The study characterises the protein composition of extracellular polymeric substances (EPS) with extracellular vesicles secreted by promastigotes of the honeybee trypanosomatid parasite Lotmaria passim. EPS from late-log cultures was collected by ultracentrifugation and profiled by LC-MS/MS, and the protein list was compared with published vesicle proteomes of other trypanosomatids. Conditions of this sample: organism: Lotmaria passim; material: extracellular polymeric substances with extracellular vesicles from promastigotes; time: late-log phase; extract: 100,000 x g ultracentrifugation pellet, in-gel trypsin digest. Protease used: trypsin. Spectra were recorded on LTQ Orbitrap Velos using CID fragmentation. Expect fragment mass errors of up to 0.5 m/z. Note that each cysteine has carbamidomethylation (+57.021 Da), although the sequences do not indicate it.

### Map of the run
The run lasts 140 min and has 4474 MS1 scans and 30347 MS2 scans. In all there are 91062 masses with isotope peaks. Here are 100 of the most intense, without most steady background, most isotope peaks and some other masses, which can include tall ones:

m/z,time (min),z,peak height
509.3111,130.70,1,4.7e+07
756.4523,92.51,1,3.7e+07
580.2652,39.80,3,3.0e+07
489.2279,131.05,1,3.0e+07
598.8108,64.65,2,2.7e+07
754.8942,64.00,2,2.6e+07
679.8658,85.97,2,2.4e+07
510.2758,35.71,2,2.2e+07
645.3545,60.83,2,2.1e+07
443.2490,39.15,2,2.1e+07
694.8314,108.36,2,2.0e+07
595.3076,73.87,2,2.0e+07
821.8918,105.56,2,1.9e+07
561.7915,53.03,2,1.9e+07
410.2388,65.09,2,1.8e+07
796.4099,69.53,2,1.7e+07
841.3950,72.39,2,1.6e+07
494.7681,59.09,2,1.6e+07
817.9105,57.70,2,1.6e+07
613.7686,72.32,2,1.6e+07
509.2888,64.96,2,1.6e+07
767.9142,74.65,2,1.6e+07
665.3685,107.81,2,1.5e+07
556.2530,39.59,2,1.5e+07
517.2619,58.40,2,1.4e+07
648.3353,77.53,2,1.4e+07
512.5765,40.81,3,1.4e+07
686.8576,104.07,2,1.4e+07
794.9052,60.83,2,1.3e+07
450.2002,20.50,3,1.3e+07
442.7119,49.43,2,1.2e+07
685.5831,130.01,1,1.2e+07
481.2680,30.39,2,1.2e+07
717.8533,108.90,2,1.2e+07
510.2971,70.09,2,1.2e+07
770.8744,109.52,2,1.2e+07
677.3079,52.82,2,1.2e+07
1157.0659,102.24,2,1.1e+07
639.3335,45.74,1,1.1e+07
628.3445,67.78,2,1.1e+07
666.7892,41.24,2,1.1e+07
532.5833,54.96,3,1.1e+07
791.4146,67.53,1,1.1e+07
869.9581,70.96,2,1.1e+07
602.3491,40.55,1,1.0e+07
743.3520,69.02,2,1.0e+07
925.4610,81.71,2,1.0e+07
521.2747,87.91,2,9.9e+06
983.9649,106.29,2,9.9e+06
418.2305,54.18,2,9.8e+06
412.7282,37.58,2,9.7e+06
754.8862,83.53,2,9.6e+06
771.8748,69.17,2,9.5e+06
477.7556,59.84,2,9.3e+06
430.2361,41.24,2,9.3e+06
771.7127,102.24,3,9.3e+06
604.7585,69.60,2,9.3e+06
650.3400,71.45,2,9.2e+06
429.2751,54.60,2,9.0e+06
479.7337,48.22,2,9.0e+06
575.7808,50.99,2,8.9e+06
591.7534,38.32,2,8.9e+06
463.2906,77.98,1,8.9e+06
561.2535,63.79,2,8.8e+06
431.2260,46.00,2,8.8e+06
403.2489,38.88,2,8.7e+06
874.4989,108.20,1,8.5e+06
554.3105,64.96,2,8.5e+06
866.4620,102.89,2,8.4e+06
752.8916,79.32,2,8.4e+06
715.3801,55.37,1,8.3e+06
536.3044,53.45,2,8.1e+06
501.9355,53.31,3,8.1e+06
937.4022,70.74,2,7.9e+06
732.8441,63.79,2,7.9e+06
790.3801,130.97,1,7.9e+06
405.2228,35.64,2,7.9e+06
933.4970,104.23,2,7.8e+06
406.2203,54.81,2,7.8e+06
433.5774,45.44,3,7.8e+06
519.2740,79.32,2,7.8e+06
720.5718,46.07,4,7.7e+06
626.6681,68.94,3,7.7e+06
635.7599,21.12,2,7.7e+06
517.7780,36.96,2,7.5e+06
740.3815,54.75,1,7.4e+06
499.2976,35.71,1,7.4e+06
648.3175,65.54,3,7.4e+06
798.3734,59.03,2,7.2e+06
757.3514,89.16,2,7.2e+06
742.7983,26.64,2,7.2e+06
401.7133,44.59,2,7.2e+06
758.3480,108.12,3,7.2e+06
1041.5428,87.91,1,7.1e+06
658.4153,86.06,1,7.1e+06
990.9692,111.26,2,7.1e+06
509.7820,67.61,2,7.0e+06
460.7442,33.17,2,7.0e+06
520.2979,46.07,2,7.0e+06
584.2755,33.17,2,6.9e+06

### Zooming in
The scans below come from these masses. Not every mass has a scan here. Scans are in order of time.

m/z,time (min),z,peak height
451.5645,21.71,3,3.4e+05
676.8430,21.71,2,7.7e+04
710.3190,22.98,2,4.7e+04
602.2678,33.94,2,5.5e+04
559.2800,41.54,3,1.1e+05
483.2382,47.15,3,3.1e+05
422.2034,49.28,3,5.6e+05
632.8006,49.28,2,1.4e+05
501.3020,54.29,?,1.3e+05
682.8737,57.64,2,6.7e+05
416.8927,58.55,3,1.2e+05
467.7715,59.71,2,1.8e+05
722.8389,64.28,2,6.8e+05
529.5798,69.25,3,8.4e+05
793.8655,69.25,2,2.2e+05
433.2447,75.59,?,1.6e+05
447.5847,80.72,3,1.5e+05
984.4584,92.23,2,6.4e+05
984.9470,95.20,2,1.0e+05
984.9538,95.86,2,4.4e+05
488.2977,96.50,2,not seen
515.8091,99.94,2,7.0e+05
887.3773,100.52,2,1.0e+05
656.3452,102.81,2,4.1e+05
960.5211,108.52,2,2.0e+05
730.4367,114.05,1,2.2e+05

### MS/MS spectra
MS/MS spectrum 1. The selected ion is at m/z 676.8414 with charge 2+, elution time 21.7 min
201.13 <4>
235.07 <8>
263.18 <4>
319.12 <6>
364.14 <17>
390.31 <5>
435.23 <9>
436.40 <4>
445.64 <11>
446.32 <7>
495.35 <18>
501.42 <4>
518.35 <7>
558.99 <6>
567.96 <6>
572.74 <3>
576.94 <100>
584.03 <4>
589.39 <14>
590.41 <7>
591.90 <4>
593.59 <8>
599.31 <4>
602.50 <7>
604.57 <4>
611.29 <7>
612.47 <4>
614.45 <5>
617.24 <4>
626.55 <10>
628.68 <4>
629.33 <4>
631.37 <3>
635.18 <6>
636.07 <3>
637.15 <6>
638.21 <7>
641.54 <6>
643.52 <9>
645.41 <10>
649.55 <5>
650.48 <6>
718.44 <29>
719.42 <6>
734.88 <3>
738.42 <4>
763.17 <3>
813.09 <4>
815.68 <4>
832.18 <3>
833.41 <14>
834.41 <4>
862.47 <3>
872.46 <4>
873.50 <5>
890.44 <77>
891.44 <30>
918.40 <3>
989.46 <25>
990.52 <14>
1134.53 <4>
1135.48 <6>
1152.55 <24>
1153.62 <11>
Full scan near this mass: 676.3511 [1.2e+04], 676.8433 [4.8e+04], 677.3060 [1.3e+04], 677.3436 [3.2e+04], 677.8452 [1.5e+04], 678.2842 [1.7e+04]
Leading candidate: TVYVGDEAQSKR
P(correct): 99%
Could also be: none
Peaks accounted for: 201.13 [b2]; 364.14 [b3]; 390.31 [y3]; 435.23 [a4]; 445.64 [y8²⁺]; 495.35 [y9²⁺]; 518.35 [y4]; 576.94 [y10²⁺]; 589.39 [y5]; 626.55 [y11²⁺]; 635.18 [b6]; 718.44 [y6]; 719.42 [y6 13C]; 833.41 [y7]; 834.41 [y7 13C]; 872.46 [y8-H2O]; 873.50 [y8-NH3]; 890.44 [y8]; 891.44 [y8 13C]; 989.46 [y9]; 990.52 [y9 13C]; 1134.53 [y10-H2O]; 1135.48 [y10-NH3]; 1152.55 [y10]; 1153.62 [y10 13C]

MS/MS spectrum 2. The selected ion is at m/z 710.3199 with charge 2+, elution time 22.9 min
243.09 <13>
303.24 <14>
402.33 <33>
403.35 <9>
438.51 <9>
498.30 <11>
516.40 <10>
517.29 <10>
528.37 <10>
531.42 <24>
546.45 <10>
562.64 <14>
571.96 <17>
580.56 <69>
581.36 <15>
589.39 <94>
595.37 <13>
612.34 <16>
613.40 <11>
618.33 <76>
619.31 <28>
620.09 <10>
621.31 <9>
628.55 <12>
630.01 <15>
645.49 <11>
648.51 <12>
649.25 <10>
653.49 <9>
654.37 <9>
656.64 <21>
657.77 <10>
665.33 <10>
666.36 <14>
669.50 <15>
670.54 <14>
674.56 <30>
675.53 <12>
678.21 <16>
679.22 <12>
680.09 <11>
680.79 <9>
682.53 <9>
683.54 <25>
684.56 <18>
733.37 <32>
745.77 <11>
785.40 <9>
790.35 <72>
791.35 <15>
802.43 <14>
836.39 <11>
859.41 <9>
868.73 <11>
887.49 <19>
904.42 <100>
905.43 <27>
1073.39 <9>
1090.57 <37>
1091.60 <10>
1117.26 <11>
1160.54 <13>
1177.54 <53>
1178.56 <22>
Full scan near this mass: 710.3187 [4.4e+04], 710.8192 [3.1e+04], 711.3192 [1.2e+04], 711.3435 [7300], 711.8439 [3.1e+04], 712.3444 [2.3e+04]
Leading candidate: LESGENGDSEVQR
P(correct): 99%
Could also be: none
Peaks accounted for: 243.09 [b2]; 303.24 [y2]; 402.33 [y3]; 403.35 [y3 13C]; 498.30 [b5-H2O]; 516.40 [b5]; 517.29 [y9²⁺]; 531.42 [y4]; 589.39 [y11²⁺]; 612.34 [b6-H2O]; 618.33 [y5]; 619.31 [y5 13C]; 733.37 [y6]; 785.40 [b8-NH3]; 790.35 [y7]; 791.35 [y7 13C]; 802.43 [b8]; 904.42 [y8]; 905.43 [y8 13C]; 1090.57 [y10]; 1091.60 [y10 13C]; 1160.54 [y11-NH3]; 1177.54 [y11]; 1178.56 [y11 13C]

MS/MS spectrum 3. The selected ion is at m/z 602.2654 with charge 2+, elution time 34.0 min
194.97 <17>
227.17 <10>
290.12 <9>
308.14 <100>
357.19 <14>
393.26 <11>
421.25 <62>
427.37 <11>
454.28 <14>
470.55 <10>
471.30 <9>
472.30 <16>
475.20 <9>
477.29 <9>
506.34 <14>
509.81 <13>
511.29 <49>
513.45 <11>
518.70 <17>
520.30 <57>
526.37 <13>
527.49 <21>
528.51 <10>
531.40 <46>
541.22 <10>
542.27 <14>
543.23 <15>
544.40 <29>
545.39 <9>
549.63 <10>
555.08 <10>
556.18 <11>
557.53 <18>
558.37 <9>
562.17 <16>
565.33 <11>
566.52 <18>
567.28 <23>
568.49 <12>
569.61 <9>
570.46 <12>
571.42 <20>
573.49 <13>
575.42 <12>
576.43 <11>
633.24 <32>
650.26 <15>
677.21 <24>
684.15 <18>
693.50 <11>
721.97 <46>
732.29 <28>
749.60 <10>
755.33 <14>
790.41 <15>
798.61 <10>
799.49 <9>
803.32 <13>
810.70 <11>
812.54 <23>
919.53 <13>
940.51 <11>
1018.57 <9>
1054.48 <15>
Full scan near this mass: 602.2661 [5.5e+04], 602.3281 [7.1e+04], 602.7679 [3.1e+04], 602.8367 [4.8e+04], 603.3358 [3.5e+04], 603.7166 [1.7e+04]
Leading candidate: VGDEAVASHSTM
P(correct): 99%
Could also be: none
Peaks accounted for: 308.14 [y6-H2O²⁺]; 454.28 [b5-H2O]; 472.30 [b5]; 475.20 [y4]; 562.17 [y5]; 633.24 [y6]; 732.29 [y7]; 803.32 [y8]; 1054.48 [b11]

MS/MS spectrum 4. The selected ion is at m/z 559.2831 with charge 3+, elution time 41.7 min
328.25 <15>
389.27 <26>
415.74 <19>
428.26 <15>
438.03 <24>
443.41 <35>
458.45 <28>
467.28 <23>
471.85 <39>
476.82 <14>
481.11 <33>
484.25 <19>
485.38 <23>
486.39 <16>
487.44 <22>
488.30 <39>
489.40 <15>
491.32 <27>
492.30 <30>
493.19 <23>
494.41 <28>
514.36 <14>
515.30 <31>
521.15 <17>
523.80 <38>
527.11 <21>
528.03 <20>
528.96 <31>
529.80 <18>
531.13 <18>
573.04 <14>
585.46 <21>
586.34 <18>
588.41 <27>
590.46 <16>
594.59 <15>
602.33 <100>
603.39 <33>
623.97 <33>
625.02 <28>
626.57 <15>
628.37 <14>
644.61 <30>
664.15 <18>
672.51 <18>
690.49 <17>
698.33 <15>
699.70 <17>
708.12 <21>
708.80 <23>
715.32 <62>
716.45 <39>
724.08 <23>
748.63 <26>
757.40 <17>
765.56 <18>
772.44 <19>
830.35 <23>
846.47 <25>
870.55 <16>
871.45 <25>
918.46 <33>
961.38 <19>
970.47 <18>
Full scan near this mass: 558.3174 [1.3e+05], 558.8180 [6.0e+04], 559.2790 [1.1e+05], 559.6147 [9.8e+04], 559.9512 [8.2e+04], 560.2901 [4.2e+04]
Leading candidate: TKEVDEQMLNVQNK
P(correct): 99%
Could also be: none
Peaks accounted for: 389.27 [y3]; 415.74 [b7²⁺]; 481.11 [b8²⁺]; 488.30 [y4]; 489.40 [y4 13C]; 528.96 [b9-H2O²⁺]; 602.33 [y5]; 603.39 [y5 13C]; 644.61 [b11²⁺]; 715.32 [y6]; 724.08 [y12²⁺]; 765.56 [b13²⁺]; 830.35 [b7]; 846.47 [y7]; 961.38 [b8]

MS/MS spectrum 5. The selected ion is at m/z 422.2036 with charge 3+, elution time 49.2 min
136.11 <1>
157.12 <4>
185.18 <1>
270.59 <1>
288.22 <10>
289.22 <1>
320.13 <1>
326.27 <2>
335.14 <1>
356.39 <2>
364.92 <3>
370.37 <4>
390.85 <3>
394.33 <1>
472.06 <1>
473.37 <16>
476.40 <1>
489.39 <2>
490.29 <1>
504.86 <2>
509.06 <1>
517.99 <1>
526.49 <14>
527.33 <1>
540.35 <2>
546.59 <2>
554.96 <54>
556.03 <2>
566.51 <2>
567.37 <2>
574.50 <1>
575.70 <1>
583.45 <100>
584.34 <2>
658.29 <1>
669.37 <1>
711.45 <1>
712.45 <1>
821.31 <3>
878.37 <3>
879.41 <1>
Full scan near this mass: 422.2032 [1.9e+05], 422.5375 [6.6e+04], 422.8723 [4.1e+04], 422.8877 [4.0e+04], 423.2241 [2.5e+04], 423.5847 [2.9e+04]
Leading candidate: VGYFEEHDLR
P(correct): 99%
Could also be: none
Peaks accounted for: 288.22 [y2]; 326.27 [y5-H2O²⁺]; 370.37 [y8³⁺]; 390.85 [y6-H2O²⁺]; 473.37 [y7²⁺]; 489.39 [b8²⁺]; 554.96 [y8²⁺]; 583.45 [y9²⁺]

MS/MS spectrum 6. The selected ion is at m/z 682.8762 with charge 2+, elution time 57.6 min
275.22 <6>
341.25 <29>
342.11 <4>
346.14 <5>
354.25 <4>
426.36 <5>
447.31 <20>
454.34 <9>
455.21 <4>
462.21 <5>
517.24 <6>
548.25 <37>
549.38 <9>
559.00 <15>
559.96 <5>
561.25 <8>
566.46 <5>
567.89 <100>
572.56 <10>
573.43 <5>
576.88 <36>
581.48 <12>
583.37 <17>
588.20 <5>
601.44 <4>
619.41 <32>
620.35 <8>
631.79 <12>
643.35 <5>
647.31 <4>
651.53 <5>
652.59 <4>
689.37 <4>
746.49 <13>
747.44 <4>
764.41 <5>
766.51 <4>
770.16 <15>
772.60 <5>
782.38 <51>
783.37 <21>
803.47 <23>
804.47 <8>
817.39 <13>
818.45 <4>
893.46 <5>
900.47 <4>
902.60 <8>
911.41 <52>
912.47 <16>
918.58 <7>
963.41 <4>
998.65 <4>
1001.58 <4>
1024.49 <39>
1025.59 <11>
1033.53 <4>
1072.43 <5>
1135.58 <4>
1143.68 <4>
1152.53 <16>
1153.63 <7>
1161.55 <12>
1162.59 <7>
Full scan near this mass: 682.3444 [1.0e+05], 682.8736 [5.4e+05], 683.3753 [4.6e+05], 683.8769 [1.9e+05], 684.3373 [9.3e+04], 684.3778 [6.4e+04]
Leading candidate: LVQIEYATTAAGK
P(correct): 99%
Could also be: none
Peaks accounted for: 275.22 [y3]; 341.25 [b3]; 346.14 [y4]; 426.36 [a4]; 447.31 [y5]; 454.34 [b4]; 548.25 [y6]; 549.38 [y6 13C]; 567.89 [y11-H2O²⁺]; 576.88 [y11²⁺]; 583.37 [b5]; 619.41 [y7]; 620.35 [y7 13C]; 746.49 [b6]; 747.44 [b6 13C]; 764.41 [y8-H2O]; 782.38 [y8]; 783.37 [y8 13C]; 817.39 [b7]; 818.45 [b7 13C]; 893.46 [y9-H2O]; 900.47 [b8-H2O]; 911.41 [y9]; 912.47 [y9 13C]; 918.58 [b8]; 1001.58 [b9-H2O]; 1024.49 [y10]; 1025.59 [y10 13C]; 1135.58 [y11-NH3]; 1143.68 [b11-H2O]; 1152.53 [y11]; 1153.63 [y11 13C]; 1161.55 [b11]; 1162.59 [b11 13C]

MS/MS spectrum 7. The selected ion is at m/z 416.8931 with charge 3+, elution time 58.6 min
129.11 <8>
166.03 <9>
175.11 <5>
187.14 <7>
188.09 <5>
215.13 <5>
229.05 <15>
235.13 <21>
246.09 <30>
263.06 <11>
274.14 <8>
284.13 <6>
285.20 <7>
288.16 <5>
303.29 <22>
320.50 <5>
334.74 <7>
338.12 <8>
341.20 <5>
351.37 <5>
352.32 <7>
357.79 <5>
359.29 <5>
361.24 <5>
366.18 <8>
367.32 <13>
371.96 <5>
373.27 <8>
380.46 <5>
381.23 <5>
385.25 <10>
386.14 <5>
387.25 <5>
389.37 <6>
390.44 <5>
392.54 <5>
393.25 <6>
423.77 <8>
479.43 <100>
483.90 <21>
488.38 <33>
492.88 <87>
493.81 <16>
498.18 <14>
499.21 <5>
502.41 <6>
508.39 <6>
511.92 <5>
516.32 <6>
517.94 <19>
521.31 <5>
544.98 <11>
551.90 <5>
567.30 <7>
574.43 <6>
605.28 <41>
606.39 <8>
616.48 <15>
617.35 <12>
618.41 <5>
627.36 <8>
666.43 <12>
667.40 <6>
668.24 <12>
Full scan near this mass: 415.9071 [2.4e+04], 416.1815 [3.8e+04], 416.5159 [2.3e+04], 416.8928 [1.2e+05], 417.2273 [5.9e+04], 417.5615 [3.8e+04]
Leading candidate: CIELKPDFVK
P(correct): 99%
Could also be: none
Peaks accounted for: 229.05 [y2-NH3]; 246.09 [y2 or a2]; 274.14 [b2]; 303.29 [y5²⁺]; 367.32 [y6²⁺]; 385.25 [b3-H2O]; 393.25 [y3]; 423.77 [y7²⁺]; 479.43 [y8-H2O²⁺]; 488.38 [y8²⁺]; 498.18 [b4-H2O]; 499.21 [b4-H2O 13C]; 508.39 [y4]; 516.32 [b4]; 544.98 [y9²⁺]; 605.28 [y5]; 606.39 [y5 13C]

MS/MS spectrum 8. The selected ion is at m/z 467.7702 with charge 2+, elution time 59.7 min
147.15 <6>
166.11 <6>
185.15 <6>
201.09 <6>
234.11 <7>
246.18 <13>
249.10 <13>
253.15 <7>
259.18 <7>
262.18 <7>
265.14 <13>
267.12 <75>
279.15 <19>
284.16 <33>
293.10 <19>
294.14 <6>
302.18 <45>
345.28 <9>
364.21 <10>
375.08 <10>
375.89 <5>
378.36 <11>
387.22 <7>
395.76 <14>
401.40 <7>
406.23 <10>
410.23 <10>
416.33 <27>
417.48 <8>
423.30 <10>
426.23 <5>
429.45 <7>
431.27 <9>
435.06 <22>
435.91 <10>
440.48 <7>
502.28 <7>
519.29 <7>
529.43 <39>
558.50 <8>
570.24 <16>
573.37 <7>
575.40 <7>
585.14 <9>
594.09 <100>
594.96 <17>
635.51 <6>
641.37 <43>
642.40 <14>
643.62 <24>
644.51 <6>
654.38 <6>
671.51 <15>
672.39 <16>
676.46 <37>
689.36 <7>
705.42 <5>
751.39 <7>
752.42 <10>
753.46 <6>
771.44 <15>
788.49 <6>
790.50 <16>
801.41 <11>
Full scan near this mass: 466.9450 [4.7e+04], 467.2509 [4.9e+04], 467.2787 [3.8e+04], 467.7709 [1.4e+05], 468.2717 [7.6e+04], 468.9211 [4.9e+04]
Leading candidate: SGNFLGIVK
P(correct): 99%
Could also be: none
Peaks accounted for: 147.15 [y1]; 246.18 [y2]; 259.18 [b3]; 265.14 [y5²⁺]; 395.76 [y7²⁺]; 406.23 [b4]; 416.33 [y4]; 417.48 [y4 13C]; 502.28 [b5-NH3]; 519.29 [b5]; 529.43 [y5]; 672.39 [b7-NH3]; 676.46 [y6]; 689.36 [b7]; 771.44 [b8-NH3]; 788.49 [b8]; 790.50 [y7]

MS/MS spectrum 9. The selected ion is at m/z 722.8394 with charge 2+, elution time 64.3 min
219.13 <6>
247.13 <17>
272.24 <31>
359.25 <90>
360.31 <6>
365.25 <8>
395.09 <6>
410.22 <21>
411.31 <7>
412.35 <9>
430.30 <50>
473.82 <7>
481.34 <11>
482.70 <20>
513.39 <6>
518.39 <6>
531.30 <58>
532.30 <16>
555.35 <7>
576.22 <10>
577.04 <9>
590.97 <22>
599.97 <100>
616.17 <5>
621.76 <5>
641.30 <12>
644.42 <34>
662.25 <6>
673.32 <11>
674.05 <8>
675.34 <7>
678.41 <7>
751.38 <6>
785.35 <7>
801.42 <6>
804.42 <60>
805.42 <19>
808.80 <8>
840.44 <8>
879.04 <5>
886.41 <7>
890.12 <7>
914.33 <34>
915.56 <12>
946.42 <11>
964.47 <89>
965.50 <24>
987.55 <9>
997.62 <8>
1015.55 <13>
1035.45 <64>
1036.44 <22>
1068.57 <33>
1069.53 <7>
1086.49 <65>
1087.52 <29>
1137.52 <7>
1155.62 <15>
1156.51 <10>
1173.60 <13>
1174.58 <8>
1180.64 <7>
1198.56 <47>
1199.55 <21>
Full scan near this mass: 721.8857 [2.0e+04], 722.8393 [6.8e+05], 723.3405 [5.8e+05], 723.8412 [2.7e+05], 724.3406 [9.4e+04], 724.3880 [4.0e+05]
Leading candidate: VFYACCLTASPR
P(correct): 99%
Could also be: none
Peaks accounted for: 219.13 [a2]; 247.13 [b2]; 272.24 [y2]; 359.25 [y3]; 360.31 [y3 13C]; 410.22 [b3]; 411.31 [b3 13C]; 412.35 [y4-H2O]; 430.30 [y4]; 473.82 [y8-H2O²⁺]; 481.34 [b4]; 482.70 [y8²⁺]; 513.39 [y5-H2O]; 518.39 [y9²⁺]; 531.30 [y5]; 532.30 [y5 13C]; 590.97 [y10-H2O²⁺]; 599.97 [y10²⁺]; 641.30 [b5]; 644.42 [y6]; 673.32 [y11²⁺]; 801.42 [b6]; 804.42 [y7]; 805.42 [y7 13C]; 886.41 [a7]; 914.33 [b7]; 946.42 [y8-H2O]; 964.47 [y8]; 965.50 [y8 13C]; 1015.55 [b8]; 1035.45 [y9]; 1036.44 [y9 13C]; 1068.57 [b9-H2O]; 1069.53 [b9-H2O 13C]; 1086.49 [b9]; 1087.52 [b9 13C]; 1173.60 [b10]; 1174.58 [b10 13C]; 1180.64 [y10-H2O]; 1198.56 [y10]; 1199.55 [y10 13C]

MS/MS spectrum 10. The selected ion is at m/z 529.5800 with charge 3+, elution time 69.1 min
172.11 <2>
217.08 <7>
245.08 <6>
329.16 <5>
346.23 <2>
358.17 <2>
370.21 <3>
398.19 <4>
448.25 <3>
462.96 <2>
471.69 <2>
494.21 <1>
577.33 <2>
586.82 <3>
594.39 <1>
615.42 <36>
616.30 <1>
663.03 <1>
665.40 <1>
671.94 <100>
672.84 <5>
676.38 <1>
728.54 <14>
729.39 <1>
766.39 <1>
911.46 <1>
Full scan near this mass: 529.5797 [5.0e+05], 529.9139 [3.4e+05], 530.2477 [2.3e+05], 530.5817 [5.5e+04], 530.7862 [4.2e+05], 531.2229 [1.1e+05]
Leading candidate: MLIGDDEHVWTDR
P(correct): 99%
Could also be: none
Peaks accounted for: 217.08 [a2]; 245.08 [b2]; 358.17 [b3]; 577.33 [y4]; 586.82 [y9²⁺]; 615.42 [y10²⁺]; 671.94 [y11²⁺]; 676.38 [y5]; 728.54 [y12²⁺]; 911.46 [b8]

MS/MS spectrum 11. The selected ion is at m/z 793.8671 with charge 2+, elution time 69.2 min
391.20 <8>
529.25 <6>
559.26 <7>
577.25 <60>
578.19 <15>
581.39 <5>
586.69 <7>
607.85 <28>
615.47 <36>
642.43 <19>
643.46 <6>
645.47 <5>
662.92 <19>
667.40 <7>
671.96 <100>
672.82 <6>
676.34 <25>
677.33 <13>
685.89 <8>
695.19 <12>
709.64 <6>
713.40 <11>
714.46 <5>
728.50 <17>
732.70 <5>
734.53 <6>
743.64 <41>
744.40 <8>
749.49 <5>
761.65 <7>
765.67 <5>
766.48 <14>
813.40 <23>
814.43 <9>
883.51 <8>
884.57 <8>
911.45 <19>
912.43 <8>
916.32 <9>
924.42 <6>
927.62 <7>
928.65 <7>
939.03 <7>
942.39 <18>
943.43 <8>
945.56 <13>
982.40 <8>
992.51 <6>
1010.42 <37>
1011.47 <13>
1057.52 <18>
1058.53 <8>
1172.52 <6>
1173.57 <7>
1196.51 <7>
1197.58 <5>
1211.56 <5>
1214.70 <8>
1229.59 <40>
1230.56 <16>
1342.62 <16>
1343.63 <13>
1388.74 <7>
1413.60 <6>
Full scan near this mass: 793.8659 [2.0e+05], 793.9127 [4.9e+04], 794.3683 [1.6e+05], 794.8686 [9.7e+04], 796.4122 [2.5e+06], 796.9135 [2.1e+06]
Same neutral mass as scan 10, in a different charge state and at about the same time. Shared peaks include that scan's b8, y4, y5, y9²⁺, y10²⁺, y11²⁺ and y12²⁺.
Leading candidate: MLIGDDEHVWTDR
P(correct): 99%
Could also be: none
Peaks accounted for: 391.20 [y3]; 529.25 [y8²⁺]; 559.26 [y4-H2O]; 577.25 [y4]; 578.19 [y4 13C]; 586.69 [y9²⁺]; 615.47 [y10²⁺]; 662.92 [y11-H2O²⁺]; 671.96 [y11²⁺]; 676.34 [y5]; 677.33 [y5 13C]; 728.50 [y12²⁺]; 813.40 [y6]; 814.43 [y6 13C]; 911.45 [b8]; 912.43 [b8 13C]; 924.42 [y7-H2O]; 942.39 [y7]; 943.43 [y7 13C]; 992.51 [b9-H2O]; 1010.42 [b9]; 1011.47 [b9 13C]; 1057.52 [y8]; 1058.53 [y8 13C]; 1172.52 [y9]; 1196.51 [b10]; 1197.58 [b10 13C]; 1211.56 [y10-H2O]; 1229.59 [y10]; 1230.56 [y10 13C]; 1342.62 [y11]; 1343.63 [y11 13C]

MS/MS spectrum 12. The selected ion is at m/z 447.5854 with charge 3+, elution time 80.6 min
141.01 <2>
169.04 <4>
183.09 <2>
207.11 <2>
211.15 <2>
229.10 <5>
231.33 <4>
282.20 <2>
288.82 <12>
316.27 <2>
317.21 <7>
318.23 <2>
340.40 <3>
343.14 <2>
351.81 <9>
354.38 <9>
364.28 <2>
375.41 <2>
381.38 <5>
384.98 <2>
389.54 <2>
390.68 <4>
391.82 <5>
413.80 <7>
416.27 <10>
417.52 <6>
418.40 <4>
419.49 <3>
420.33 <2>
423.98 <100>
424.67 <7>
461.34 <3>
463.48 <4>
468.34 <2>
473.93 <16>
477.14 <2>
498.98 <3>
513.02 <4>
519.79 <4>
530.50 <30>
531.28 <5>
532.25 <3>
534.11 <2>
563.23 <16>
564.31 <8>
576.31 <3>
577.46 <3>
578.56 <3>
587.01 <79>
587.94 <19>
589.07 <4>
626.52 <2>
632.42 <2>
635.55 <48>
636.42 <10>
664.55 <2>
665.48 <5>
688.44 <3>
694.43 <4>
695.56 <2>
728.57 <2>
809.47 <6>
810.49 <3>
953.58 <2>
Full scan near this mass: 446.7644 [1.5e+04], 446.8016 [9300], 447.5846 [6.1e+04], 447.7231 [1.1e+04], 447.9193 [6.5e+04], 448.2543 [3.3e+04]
Leading candidate: APILHDMFVLGK
P(correct): 99%
Could also be: none
Peaks accounted for: 141.01 [a2]; 169.04 [b2]; 282.20 [b3]; 317.21 [y3]; 416.27 [y4]; 423.98 [y11³⁺]; 473.93 [y8²⁺]; 530.50 [y9²⁺]; 563.23 [y5]; 564.31 [y5 13C]; 587.01 [y10²⁺]; 635.55 [y11²⁺]; 694.43 [y6]; 695.56 [y6 13C]; 809.47 [y7]; 810.49 [y7 13C]

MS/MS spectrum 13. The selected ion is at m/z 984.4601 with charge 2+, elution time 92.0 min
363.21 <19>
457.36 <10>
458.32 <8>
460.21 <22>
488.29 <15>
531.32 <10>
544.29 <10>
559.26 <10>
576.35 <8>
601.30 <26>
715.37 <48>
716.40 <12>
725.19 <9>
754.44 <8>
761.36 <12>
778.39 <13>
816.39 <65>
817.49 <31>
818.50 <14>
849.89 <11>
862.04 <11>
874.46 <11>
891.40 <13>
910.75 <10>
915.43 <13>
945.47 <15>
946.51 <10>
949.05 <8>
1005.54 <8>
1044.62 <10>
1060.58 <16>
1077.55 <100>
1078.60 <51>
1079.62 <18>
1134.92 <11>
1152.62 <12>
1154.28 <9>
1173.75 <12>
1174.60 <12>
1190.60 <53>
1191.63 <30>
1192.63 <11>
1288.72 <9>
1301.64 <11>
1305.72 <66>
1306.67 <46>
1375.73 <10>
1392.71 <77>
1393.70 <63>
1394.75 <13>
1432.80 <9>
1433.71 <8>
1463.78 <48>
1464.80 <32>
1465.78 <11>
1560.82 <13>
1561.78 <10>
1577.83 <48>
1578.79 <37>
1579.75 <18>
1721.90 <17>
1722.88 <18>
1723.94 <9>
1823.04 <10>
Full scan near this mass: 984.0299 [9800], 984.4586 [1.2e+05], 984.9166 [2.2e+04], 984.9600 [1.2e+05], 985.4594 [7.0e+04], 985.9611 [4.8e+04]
Leading candidate: YAGVNASDLNFTNGSYFK
P(correct): 99%
Could also be: none
Peaks accounted for: 363.21 [a4]; 457.36 [y3]; 488.29 [b5-NH3]; 544.29 [y4]; 559.26 [b6-NH3]; 576.35 [b6]; 601.30 [y5]; 715.37 [y6]; 716.40 [y6 13C]; 761.36 [b8-NH3]; 778.39 [b8]; 816.39 [y7]; 817.49 [y7 13C]; 874.46 [b9-NH3]; 891.40 [b9]; 945.47 [y8-H2O]; 1005.54 [b10]; 1060.58 [y9-NH3]; 1077.55 [y9]; 1078.60 [y9 13C]; 1152.62 [b11]; 1190.60 [y10]; 1191.63 [y10 13C]; 1288.72 [y11-NH3]; 1305.72 [y11]; 1306.67 [y11 13C]; 1375.73 [y12-NH3]; 1392.71 [y12]; 1393.70 [y12 13C]; 1463.78 [y13]; 1464.80 [y13 13C]; 1560.82 [y14-NH3]; 1561.78 [y14-NH3 13C]; 1577.83 [y14]; 1578.79 [y14 13C]

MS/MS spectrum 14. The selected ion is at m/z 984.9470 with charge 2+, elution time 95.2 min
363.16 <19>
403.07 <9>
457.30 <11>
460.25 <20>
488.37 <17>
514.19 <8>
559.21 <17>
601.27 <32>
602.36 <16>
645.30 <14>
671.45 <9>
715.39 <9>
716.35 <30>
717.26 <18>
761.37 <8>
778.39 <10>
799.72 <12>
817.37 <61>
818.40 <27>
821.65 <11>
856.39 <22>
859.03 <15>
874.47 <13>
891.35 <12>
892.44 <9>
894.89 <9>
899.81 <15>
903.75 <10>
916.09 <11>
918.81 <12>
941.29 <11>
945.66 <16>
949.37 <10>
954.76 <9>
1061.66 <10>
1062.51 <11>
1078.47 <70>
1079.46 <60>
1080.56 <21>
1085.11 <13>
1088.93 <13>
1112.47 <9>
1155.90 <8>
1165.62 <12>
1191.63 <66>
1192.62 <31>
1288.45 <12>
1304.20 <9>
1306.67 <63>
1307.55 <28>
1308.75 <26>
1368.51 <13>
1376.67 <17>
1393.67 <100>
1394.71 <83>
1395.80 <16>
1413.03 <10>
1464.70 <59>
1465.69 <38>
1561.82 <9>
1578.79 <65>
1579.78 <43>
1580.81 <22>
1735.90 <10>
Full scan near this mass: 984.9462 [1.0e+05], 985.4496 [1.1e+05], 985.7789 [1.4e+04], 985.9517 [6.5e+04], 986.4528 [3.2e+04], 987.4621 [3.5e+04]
Relative to scan 13, the neutral mass is about 0.97 Da heavier. Recurring here: scan 13's b8, b9, y3 and y5.
Leading candidate: YAGVNASDLNFTN[Deamidated]GSYFK
P(correct): 98%
Could also be: none
Peaks accounted for: 363.16 [a4]; 457.30 [y3]; 488.37 [b5-NH3]; 559.21 [b6-NH3]; 601.27 [y5]; 602.36 [y5 13C]; 645.30 [b7-H2O]; 716.35 [y6]; 717.26 [y6 13C]; 761.37 [b8-NH3]; 778.39 [b8]; 817.37 [y7]; 818.40 [y7 13C]; 874.47 [b9-NH3]; 891.35 [b9]; 903.75 [y17²⁺]; 1078.47 [y9]; 1079.46 [y9 13C]; 1191.63 [y10]; 1192.62 [y10 13C]; 1306.67 [y11]; 1307.55 [y11 13C]; 1368.51 [b13]; 1376.67 [y12-NH3]; 1393.67 [y12]; 1394.71 [y12 13C]; 1464.70 [y13]; 1465.69 [y13 13C]; 1578.79 [y14]; 1579.78 [y14 13C]

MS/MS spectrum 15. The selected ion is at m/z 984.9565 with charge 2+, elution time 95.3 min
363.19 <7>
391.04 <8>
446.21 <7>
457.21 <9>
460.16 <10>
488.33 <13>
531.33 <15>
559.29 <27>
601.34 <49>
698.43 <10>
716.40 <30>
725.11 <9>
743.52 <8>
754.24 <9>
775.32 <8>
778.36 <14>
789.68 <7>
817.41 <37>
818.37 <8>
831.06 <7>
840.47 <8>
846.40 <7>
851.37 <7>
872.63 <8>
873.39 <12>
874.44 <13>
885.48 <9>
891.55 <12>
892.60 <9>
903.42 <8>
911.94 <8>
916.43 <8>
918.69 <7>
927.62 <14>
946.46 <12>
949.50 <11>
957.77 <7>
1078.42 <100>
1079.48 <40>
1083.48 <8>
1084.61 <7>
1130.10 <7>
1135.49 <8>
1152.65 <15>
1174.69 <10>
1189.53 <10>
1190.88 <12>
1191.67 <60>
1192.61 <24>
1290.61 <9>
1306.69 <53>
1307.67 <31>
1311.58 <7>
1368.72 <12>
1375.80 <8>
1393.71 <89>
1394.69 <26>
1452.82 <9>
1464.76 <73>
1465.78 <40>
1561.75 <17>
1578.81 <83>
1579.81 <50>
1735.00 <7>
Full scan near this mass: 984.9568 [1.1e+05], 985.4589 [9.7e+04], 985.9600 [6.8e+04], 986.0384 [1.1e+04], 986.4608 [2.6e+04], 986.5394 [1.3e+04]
The same precursor as scan 14 and at about the same time. The peaks in common include that scan's y7, y9, y10, y11, y12, y13, y14 and y17²⁺.
Leading candidate: YAGVNASDLNFTN[Deamidated]GSYFK
P(correct): 99%
Could also be: none
Peaks accounted for: 363.19 [a4]; 457.21 [y3]; 488.33 [b5-NH3]; 559.29 [b6-NH3]; 601.34 [y5]; 698.43 [y6-H2O]; 716.40 [y6]; 778.36 [b8]; 817.41 [y7]; 818.37 [y7 13C]; 873.39 [b9-H2O]; 874.44 [b9-NH3]; 891.55 [b9]; 892.60 [b9 13C]; 903.42 [y17²⁺]; 946.46 [y8-H2O]; 1078.42 [y9]; 1079.48 [y9 13C]; 1135.49 [b11-NH3]; 1152.65 [b11]; 1174.69 [y10-NH3]; 1191.67 [y10]; 1192.61 [y10 13C]; 1306.69 [y11]; 1307.67 [y11 13C]; 1368.72 [b13]; 1375.80 [y12-H2O]; 1393.71 [y12]; 1394.69 [y12 13C]; 1464.76 [y13]; 1465.78 [y13 13C]; 1561.75 [y14-NH3]; 1578.81 [y14]; 1579.81 [y14 13C]; 1735.00 [y16]

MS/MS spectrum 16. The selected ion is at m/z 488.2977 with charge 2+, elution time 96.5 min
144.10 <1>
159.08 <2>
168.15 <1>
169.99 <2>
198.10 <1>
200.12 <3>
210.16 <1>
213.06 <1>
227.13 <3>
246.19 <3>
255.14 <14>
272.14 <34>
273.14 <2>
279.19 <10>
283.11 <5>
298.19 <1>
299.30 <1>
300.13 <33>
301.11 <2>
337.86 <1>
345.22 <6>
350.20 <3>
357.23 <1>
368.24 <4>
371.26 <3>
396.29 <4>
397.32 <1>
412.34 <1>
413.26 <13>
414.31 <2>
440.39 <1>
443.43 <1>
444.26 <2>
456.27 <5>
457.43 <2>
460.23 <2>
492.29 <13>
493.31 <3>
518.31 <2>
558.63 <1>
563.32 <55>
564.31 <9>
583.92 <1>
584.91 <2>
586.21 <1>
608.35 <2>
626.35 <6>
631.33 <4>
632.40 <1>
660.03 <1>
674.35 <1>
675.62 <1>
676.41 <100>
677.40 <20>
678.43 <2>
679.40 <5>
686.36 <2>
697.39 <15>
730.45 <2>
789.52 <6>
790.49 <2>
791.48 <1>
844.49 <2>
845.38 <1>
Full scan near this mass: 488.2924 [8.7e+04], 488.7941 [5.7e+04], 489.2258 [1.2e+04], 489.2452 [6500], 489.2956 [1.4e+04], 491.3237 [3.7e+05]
Leading candidate: WLIAFVAR
P(correct): 90%
Could also be: none
Peaks accounted for: 246.19 [y2]; 272.14 [a2]; 283.11 [b2-NH3]; 300.13 [b2]; 345.22 [y3]; 413.26 [b3]; 414.31 [b3 13C]; 456.27 [a4]; 492.29 [y4]; 493.31 [y4 13C]; 563.32 [y5]; 564.31 [y5 13C]; 631.33 [b5]; 632.40 [b5 13C]; 676.41 [y6]; 677.40 [y6 13C]; 730.45 [b6]; 789.52 [y7]; 790.49 [y7 13C]

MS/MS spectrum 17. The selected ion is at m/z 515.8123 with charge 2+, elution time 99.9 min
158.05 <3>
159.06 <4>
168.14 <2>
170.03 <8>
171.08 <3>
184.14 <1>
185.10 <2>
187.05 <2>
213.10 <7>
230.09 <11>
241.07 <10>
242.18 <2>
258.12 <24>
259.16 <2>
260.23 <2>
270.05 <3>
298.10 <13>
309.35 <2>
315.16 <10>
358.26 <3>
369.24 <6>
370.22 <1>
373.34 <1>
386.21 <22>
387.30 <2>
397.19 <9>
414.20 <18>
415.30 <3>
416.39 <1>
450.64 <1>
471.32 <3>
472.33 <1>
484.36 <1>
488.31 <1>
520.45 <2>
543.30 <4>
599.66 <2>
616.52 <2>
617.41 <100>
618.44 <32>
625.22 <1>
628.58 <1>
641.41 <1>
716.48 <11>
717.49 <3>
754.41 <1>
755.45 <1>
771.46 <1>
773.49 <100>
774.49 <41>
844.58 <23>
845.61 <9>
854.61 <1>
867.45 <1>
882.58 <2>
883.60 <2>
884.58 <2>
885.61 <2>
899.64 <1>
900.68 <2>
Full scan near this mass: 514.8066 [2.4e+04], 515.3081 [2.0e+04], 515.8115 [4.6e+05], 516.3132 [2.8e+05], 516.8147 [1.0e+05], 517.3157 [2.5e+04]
Leading candidate: WAGVPFILK
P(correct): 90%
Could also be: none
Peaks accounted for: 230.09 [a2]; 241.07 [b2-NH3]; 258.12 [b2]; 298.10 [b3-NH3]; 315.16 [b3]; 386.21 [a4]; 397.19 [b4-NH3]; 414.20 [b4]; 415.30 [b4 13C]; 617.41 [y5]; 618.44 [y5 13C]; 716.48 [y6]; 717.49 [y6 13C]; 773.49 [y7]; 774.49 [y7 13C]; 844.58 [y8]; 845.61 [y8 13C]; 884.58 [b8]; 885.61 [b8 13C]

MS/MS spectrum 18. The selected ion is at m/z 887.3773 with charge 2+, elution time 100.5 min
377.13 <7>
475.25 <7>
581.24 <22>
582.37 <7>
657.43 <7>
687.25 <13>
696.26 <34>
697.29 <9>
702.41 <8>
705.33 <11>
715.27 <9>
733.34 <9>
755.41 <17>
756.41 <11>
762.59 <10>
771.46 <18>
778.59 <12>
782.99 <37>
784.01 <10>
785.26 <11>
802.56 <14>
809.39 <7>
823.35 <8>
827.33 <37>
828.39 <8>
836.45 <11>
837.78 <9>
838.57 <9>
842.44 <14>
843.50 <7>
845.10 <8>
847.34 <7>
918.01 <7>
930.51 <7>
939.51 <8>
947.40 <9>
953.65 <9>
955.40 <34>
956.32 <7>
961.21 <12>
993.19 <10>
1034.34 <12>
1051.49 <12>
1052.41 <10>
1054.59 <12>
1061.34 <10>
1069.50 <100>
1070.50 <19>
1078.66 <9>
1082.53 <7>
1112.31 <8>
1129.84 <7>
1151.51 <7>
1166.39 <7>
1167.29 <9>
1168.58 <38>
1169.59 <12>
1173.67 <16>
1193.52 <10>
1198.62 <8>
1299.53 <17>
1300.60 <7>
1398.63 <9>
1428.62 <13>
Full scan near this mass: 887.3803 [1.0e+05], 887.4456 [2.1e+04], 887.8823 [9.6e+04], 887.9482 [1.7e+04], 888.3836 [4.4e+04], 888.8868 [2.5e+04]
Leading candidate: TMLEMVNQMDGFDSR
P(correct): 99%
Could also be: none
Peaks accounted for: 377.13 [y3]; 475.25 [b4]; 581.24 [y5]; 582.37 [y5 13C]; 687.25 [b6-H2O]; 696.26 [y6]; 697.29 [y6 13C]; 705.33 [b6]; 715.27 [y12²⁺]; 771.46 [y13²⁺]; 809.39 [y7-H2O]; 827.33 [y7]; 828.39 [y7 13C]; 930.51 [b8-NH3]; 947.40 [b8]; 955.40 [y8]; 956.32 [y8 13C]; 1069.50 [y9]; 1070.50 [y9 13C]; 1151.51 [y10-NH3]; 1168.58 [y10]; 1169.59 [y10 13C]; 1193.52 [b10]; 1299.53 [y11]; 1300.60 [y11 13C]; 1428.62 [y12]

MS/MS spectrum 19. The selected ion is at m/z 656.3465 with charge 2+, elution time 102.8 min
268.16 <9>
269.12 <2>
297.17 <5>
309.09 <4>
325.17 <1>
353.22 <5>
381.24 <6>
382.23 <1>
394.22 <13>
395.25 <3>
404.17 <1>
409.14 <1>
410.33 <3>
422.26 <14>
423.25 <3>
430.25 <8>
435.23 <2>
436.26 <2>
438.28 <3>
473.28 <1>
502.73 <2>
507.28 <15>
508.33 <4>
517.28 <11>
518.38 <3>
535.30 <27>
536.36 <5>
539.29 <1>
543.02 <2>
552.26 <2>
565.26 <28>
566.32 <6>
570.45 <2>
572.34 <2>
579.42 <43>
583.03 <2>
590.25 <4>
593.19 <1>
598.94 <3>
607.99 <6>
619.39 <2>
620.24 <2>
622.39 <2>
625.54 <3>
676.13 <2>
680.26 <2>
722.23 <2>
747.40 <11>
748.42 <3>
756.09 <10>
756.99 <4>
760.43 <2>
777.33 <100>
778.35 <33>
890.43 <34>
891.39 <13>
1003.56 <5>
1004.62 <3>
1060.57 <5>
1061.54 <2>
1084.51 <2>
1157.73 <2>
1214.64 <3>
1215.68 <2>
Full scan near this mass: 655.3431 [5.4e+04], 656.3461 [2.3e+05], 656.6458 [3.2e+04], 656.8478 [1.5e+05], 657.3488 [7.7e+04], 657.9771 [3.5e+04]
Leading candidate: PGPGLLPDGWFR
P(correct): 99%
Could also be: none
Peaks accounted for: 309.09 [b4]; 394.22 [a5]; 422.26 [b5]; 423.25 [b5 13C]; 507.28 [a6]; 517.28 [b6-H2O]; 518.38 [b6-H2O 13C]; 535.30 [b6]; 536.36 [b6 13C]; 565.26 [y4]; 566.32 [y4 13C]; 579.42 [y10²⁺]; 607.99 [y11²⁺]; 680.26 [y5]; 747.40 [b8]; 748.42 [b8 13C]; 777.33 [y6]; 778.35 [y6 13C]; 890.43 [y7]; 891.39 [y7 13C]; 1003.56 [y8]; 1004.62 [y8 13C]; 1060.57 [y9]; 1061.54 [y9 13C]; 1157.73 [y10]; 1214.64 [y11]; 1215.68 [y11 13C]

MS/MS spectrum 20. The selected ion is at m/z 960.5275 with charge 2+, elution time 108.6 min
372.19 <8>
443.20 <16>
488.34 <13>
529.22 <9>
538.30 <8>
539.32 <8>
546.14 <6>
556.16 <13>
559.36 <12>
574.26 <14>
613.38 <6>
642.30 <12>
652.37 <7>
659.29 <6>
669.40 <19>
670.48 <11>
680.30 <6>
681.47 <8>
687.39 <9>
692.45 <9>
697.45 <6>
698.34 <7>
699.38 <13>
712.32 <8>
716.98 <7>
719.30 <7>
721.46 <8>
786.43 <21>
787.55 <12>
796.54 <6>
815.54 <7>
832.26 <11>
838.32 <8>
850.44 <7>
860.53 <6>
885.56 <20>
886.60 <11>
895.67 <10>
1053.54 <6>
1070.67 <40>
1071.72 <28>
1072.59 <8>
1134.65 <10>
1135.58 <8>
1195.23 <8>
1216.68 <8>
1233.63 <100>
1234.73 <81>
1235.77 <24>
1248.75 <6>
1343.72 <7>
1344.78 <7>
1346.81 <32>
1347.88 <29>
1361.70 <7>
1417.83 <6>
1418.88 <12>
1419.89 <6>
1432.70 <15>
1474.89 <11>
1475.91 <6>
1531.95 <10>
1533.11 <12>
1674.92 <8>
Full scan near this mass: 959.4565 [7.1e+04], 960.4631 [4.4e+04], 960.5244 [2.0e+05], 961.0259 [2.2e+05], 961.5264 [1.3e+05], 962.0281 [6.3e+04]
Leading candidate: ISGMGGAIYNAVNIAEIVK
P(correct): 90%
Could also be: none
Peaks accounted for: 372.19 [b4-NH3]; 488.34 [y4]; 546.14 [a7]; 556.16 [b7-H2O]; 559.36 [y5]; 574.26 [b7]; 659.29 [a8]; 669.40 [b8-H2O]; 670.48 [b8-H2O 13C]; 687.39 [b8]; 786.43 [y7]; 787.55 [y7 13C]; 832.26 [y16²⁺]; 850.44 [b9]; 860.53 [y17²⁺]; 885.56 [y8]; 886.60 [y8 13C]; 1053.54 [y10-NH3]; 1070.67 [y10]; 1071.72 [y10 13C]; 1134.65 [b12]; 1135.58 [b12 13C]; 1216.68 [y11-NH3]; 1233.63 [y11]; 1234.73 [y11 13C]; 1248.75 [b13]; 1343.72 [b14-H2O]; 1344.78 [b14-NH3]; 1346.81 [y12]; 1347.88 [y12 13C]; 1361.70 [b14]; 1417.83 [y13]; 1432.70 [b15]; 1474.89 [y14]; 1475.91 [y14 13C]; 1531.95 [y15]; 1533.11 [y15 13C]; 1674.92 [b17]

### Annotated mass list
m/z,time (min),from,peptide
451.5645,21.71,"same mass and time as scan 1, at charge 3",TVYVGDEAQSKR
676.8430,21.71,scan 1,TVYVGDEAQSKR
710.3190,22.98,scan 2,LESGENGDSEVQR
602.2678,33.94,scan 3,VGDEAVASHSTM
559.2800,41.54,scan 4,TKEVDEQMLNVQNK
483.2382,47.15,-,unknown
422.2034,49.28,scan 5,VGYFEEHDLR
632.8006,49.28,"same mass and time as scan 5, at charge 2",VGYFEEHDLR
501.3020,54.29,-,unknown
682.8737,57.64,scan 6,LVQIEYATTAAGK
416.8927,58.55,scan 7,CIELKPDFVK
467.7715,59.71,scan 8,SGNFLGIVK
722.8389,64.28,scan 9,VFYACCLTASPR
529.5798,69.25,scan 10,MLIGDDEHVWTDR
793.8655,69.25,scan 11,MLIGDDEHVWTDR
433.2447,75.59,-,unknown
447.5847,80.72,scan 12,APILHDMFVLGK
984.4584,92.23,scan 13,YAGVNASDLNFTNGSYFK
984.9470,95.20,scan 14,YAGVNASDLNFTN[Deamidated]GSYFK
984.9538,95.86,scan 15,YAGVNASDLNFTN[Deamidated]GSYFK
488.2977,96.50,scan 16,WLIAFVAR
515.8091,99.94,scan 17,WAGVPFILK
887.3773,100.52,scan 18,TMLEMVNQMDGFDSR
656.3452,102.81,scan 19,PGPGLLPDGWFR
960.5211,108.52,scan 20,ISGMGGAIYNAVNIAEIVK
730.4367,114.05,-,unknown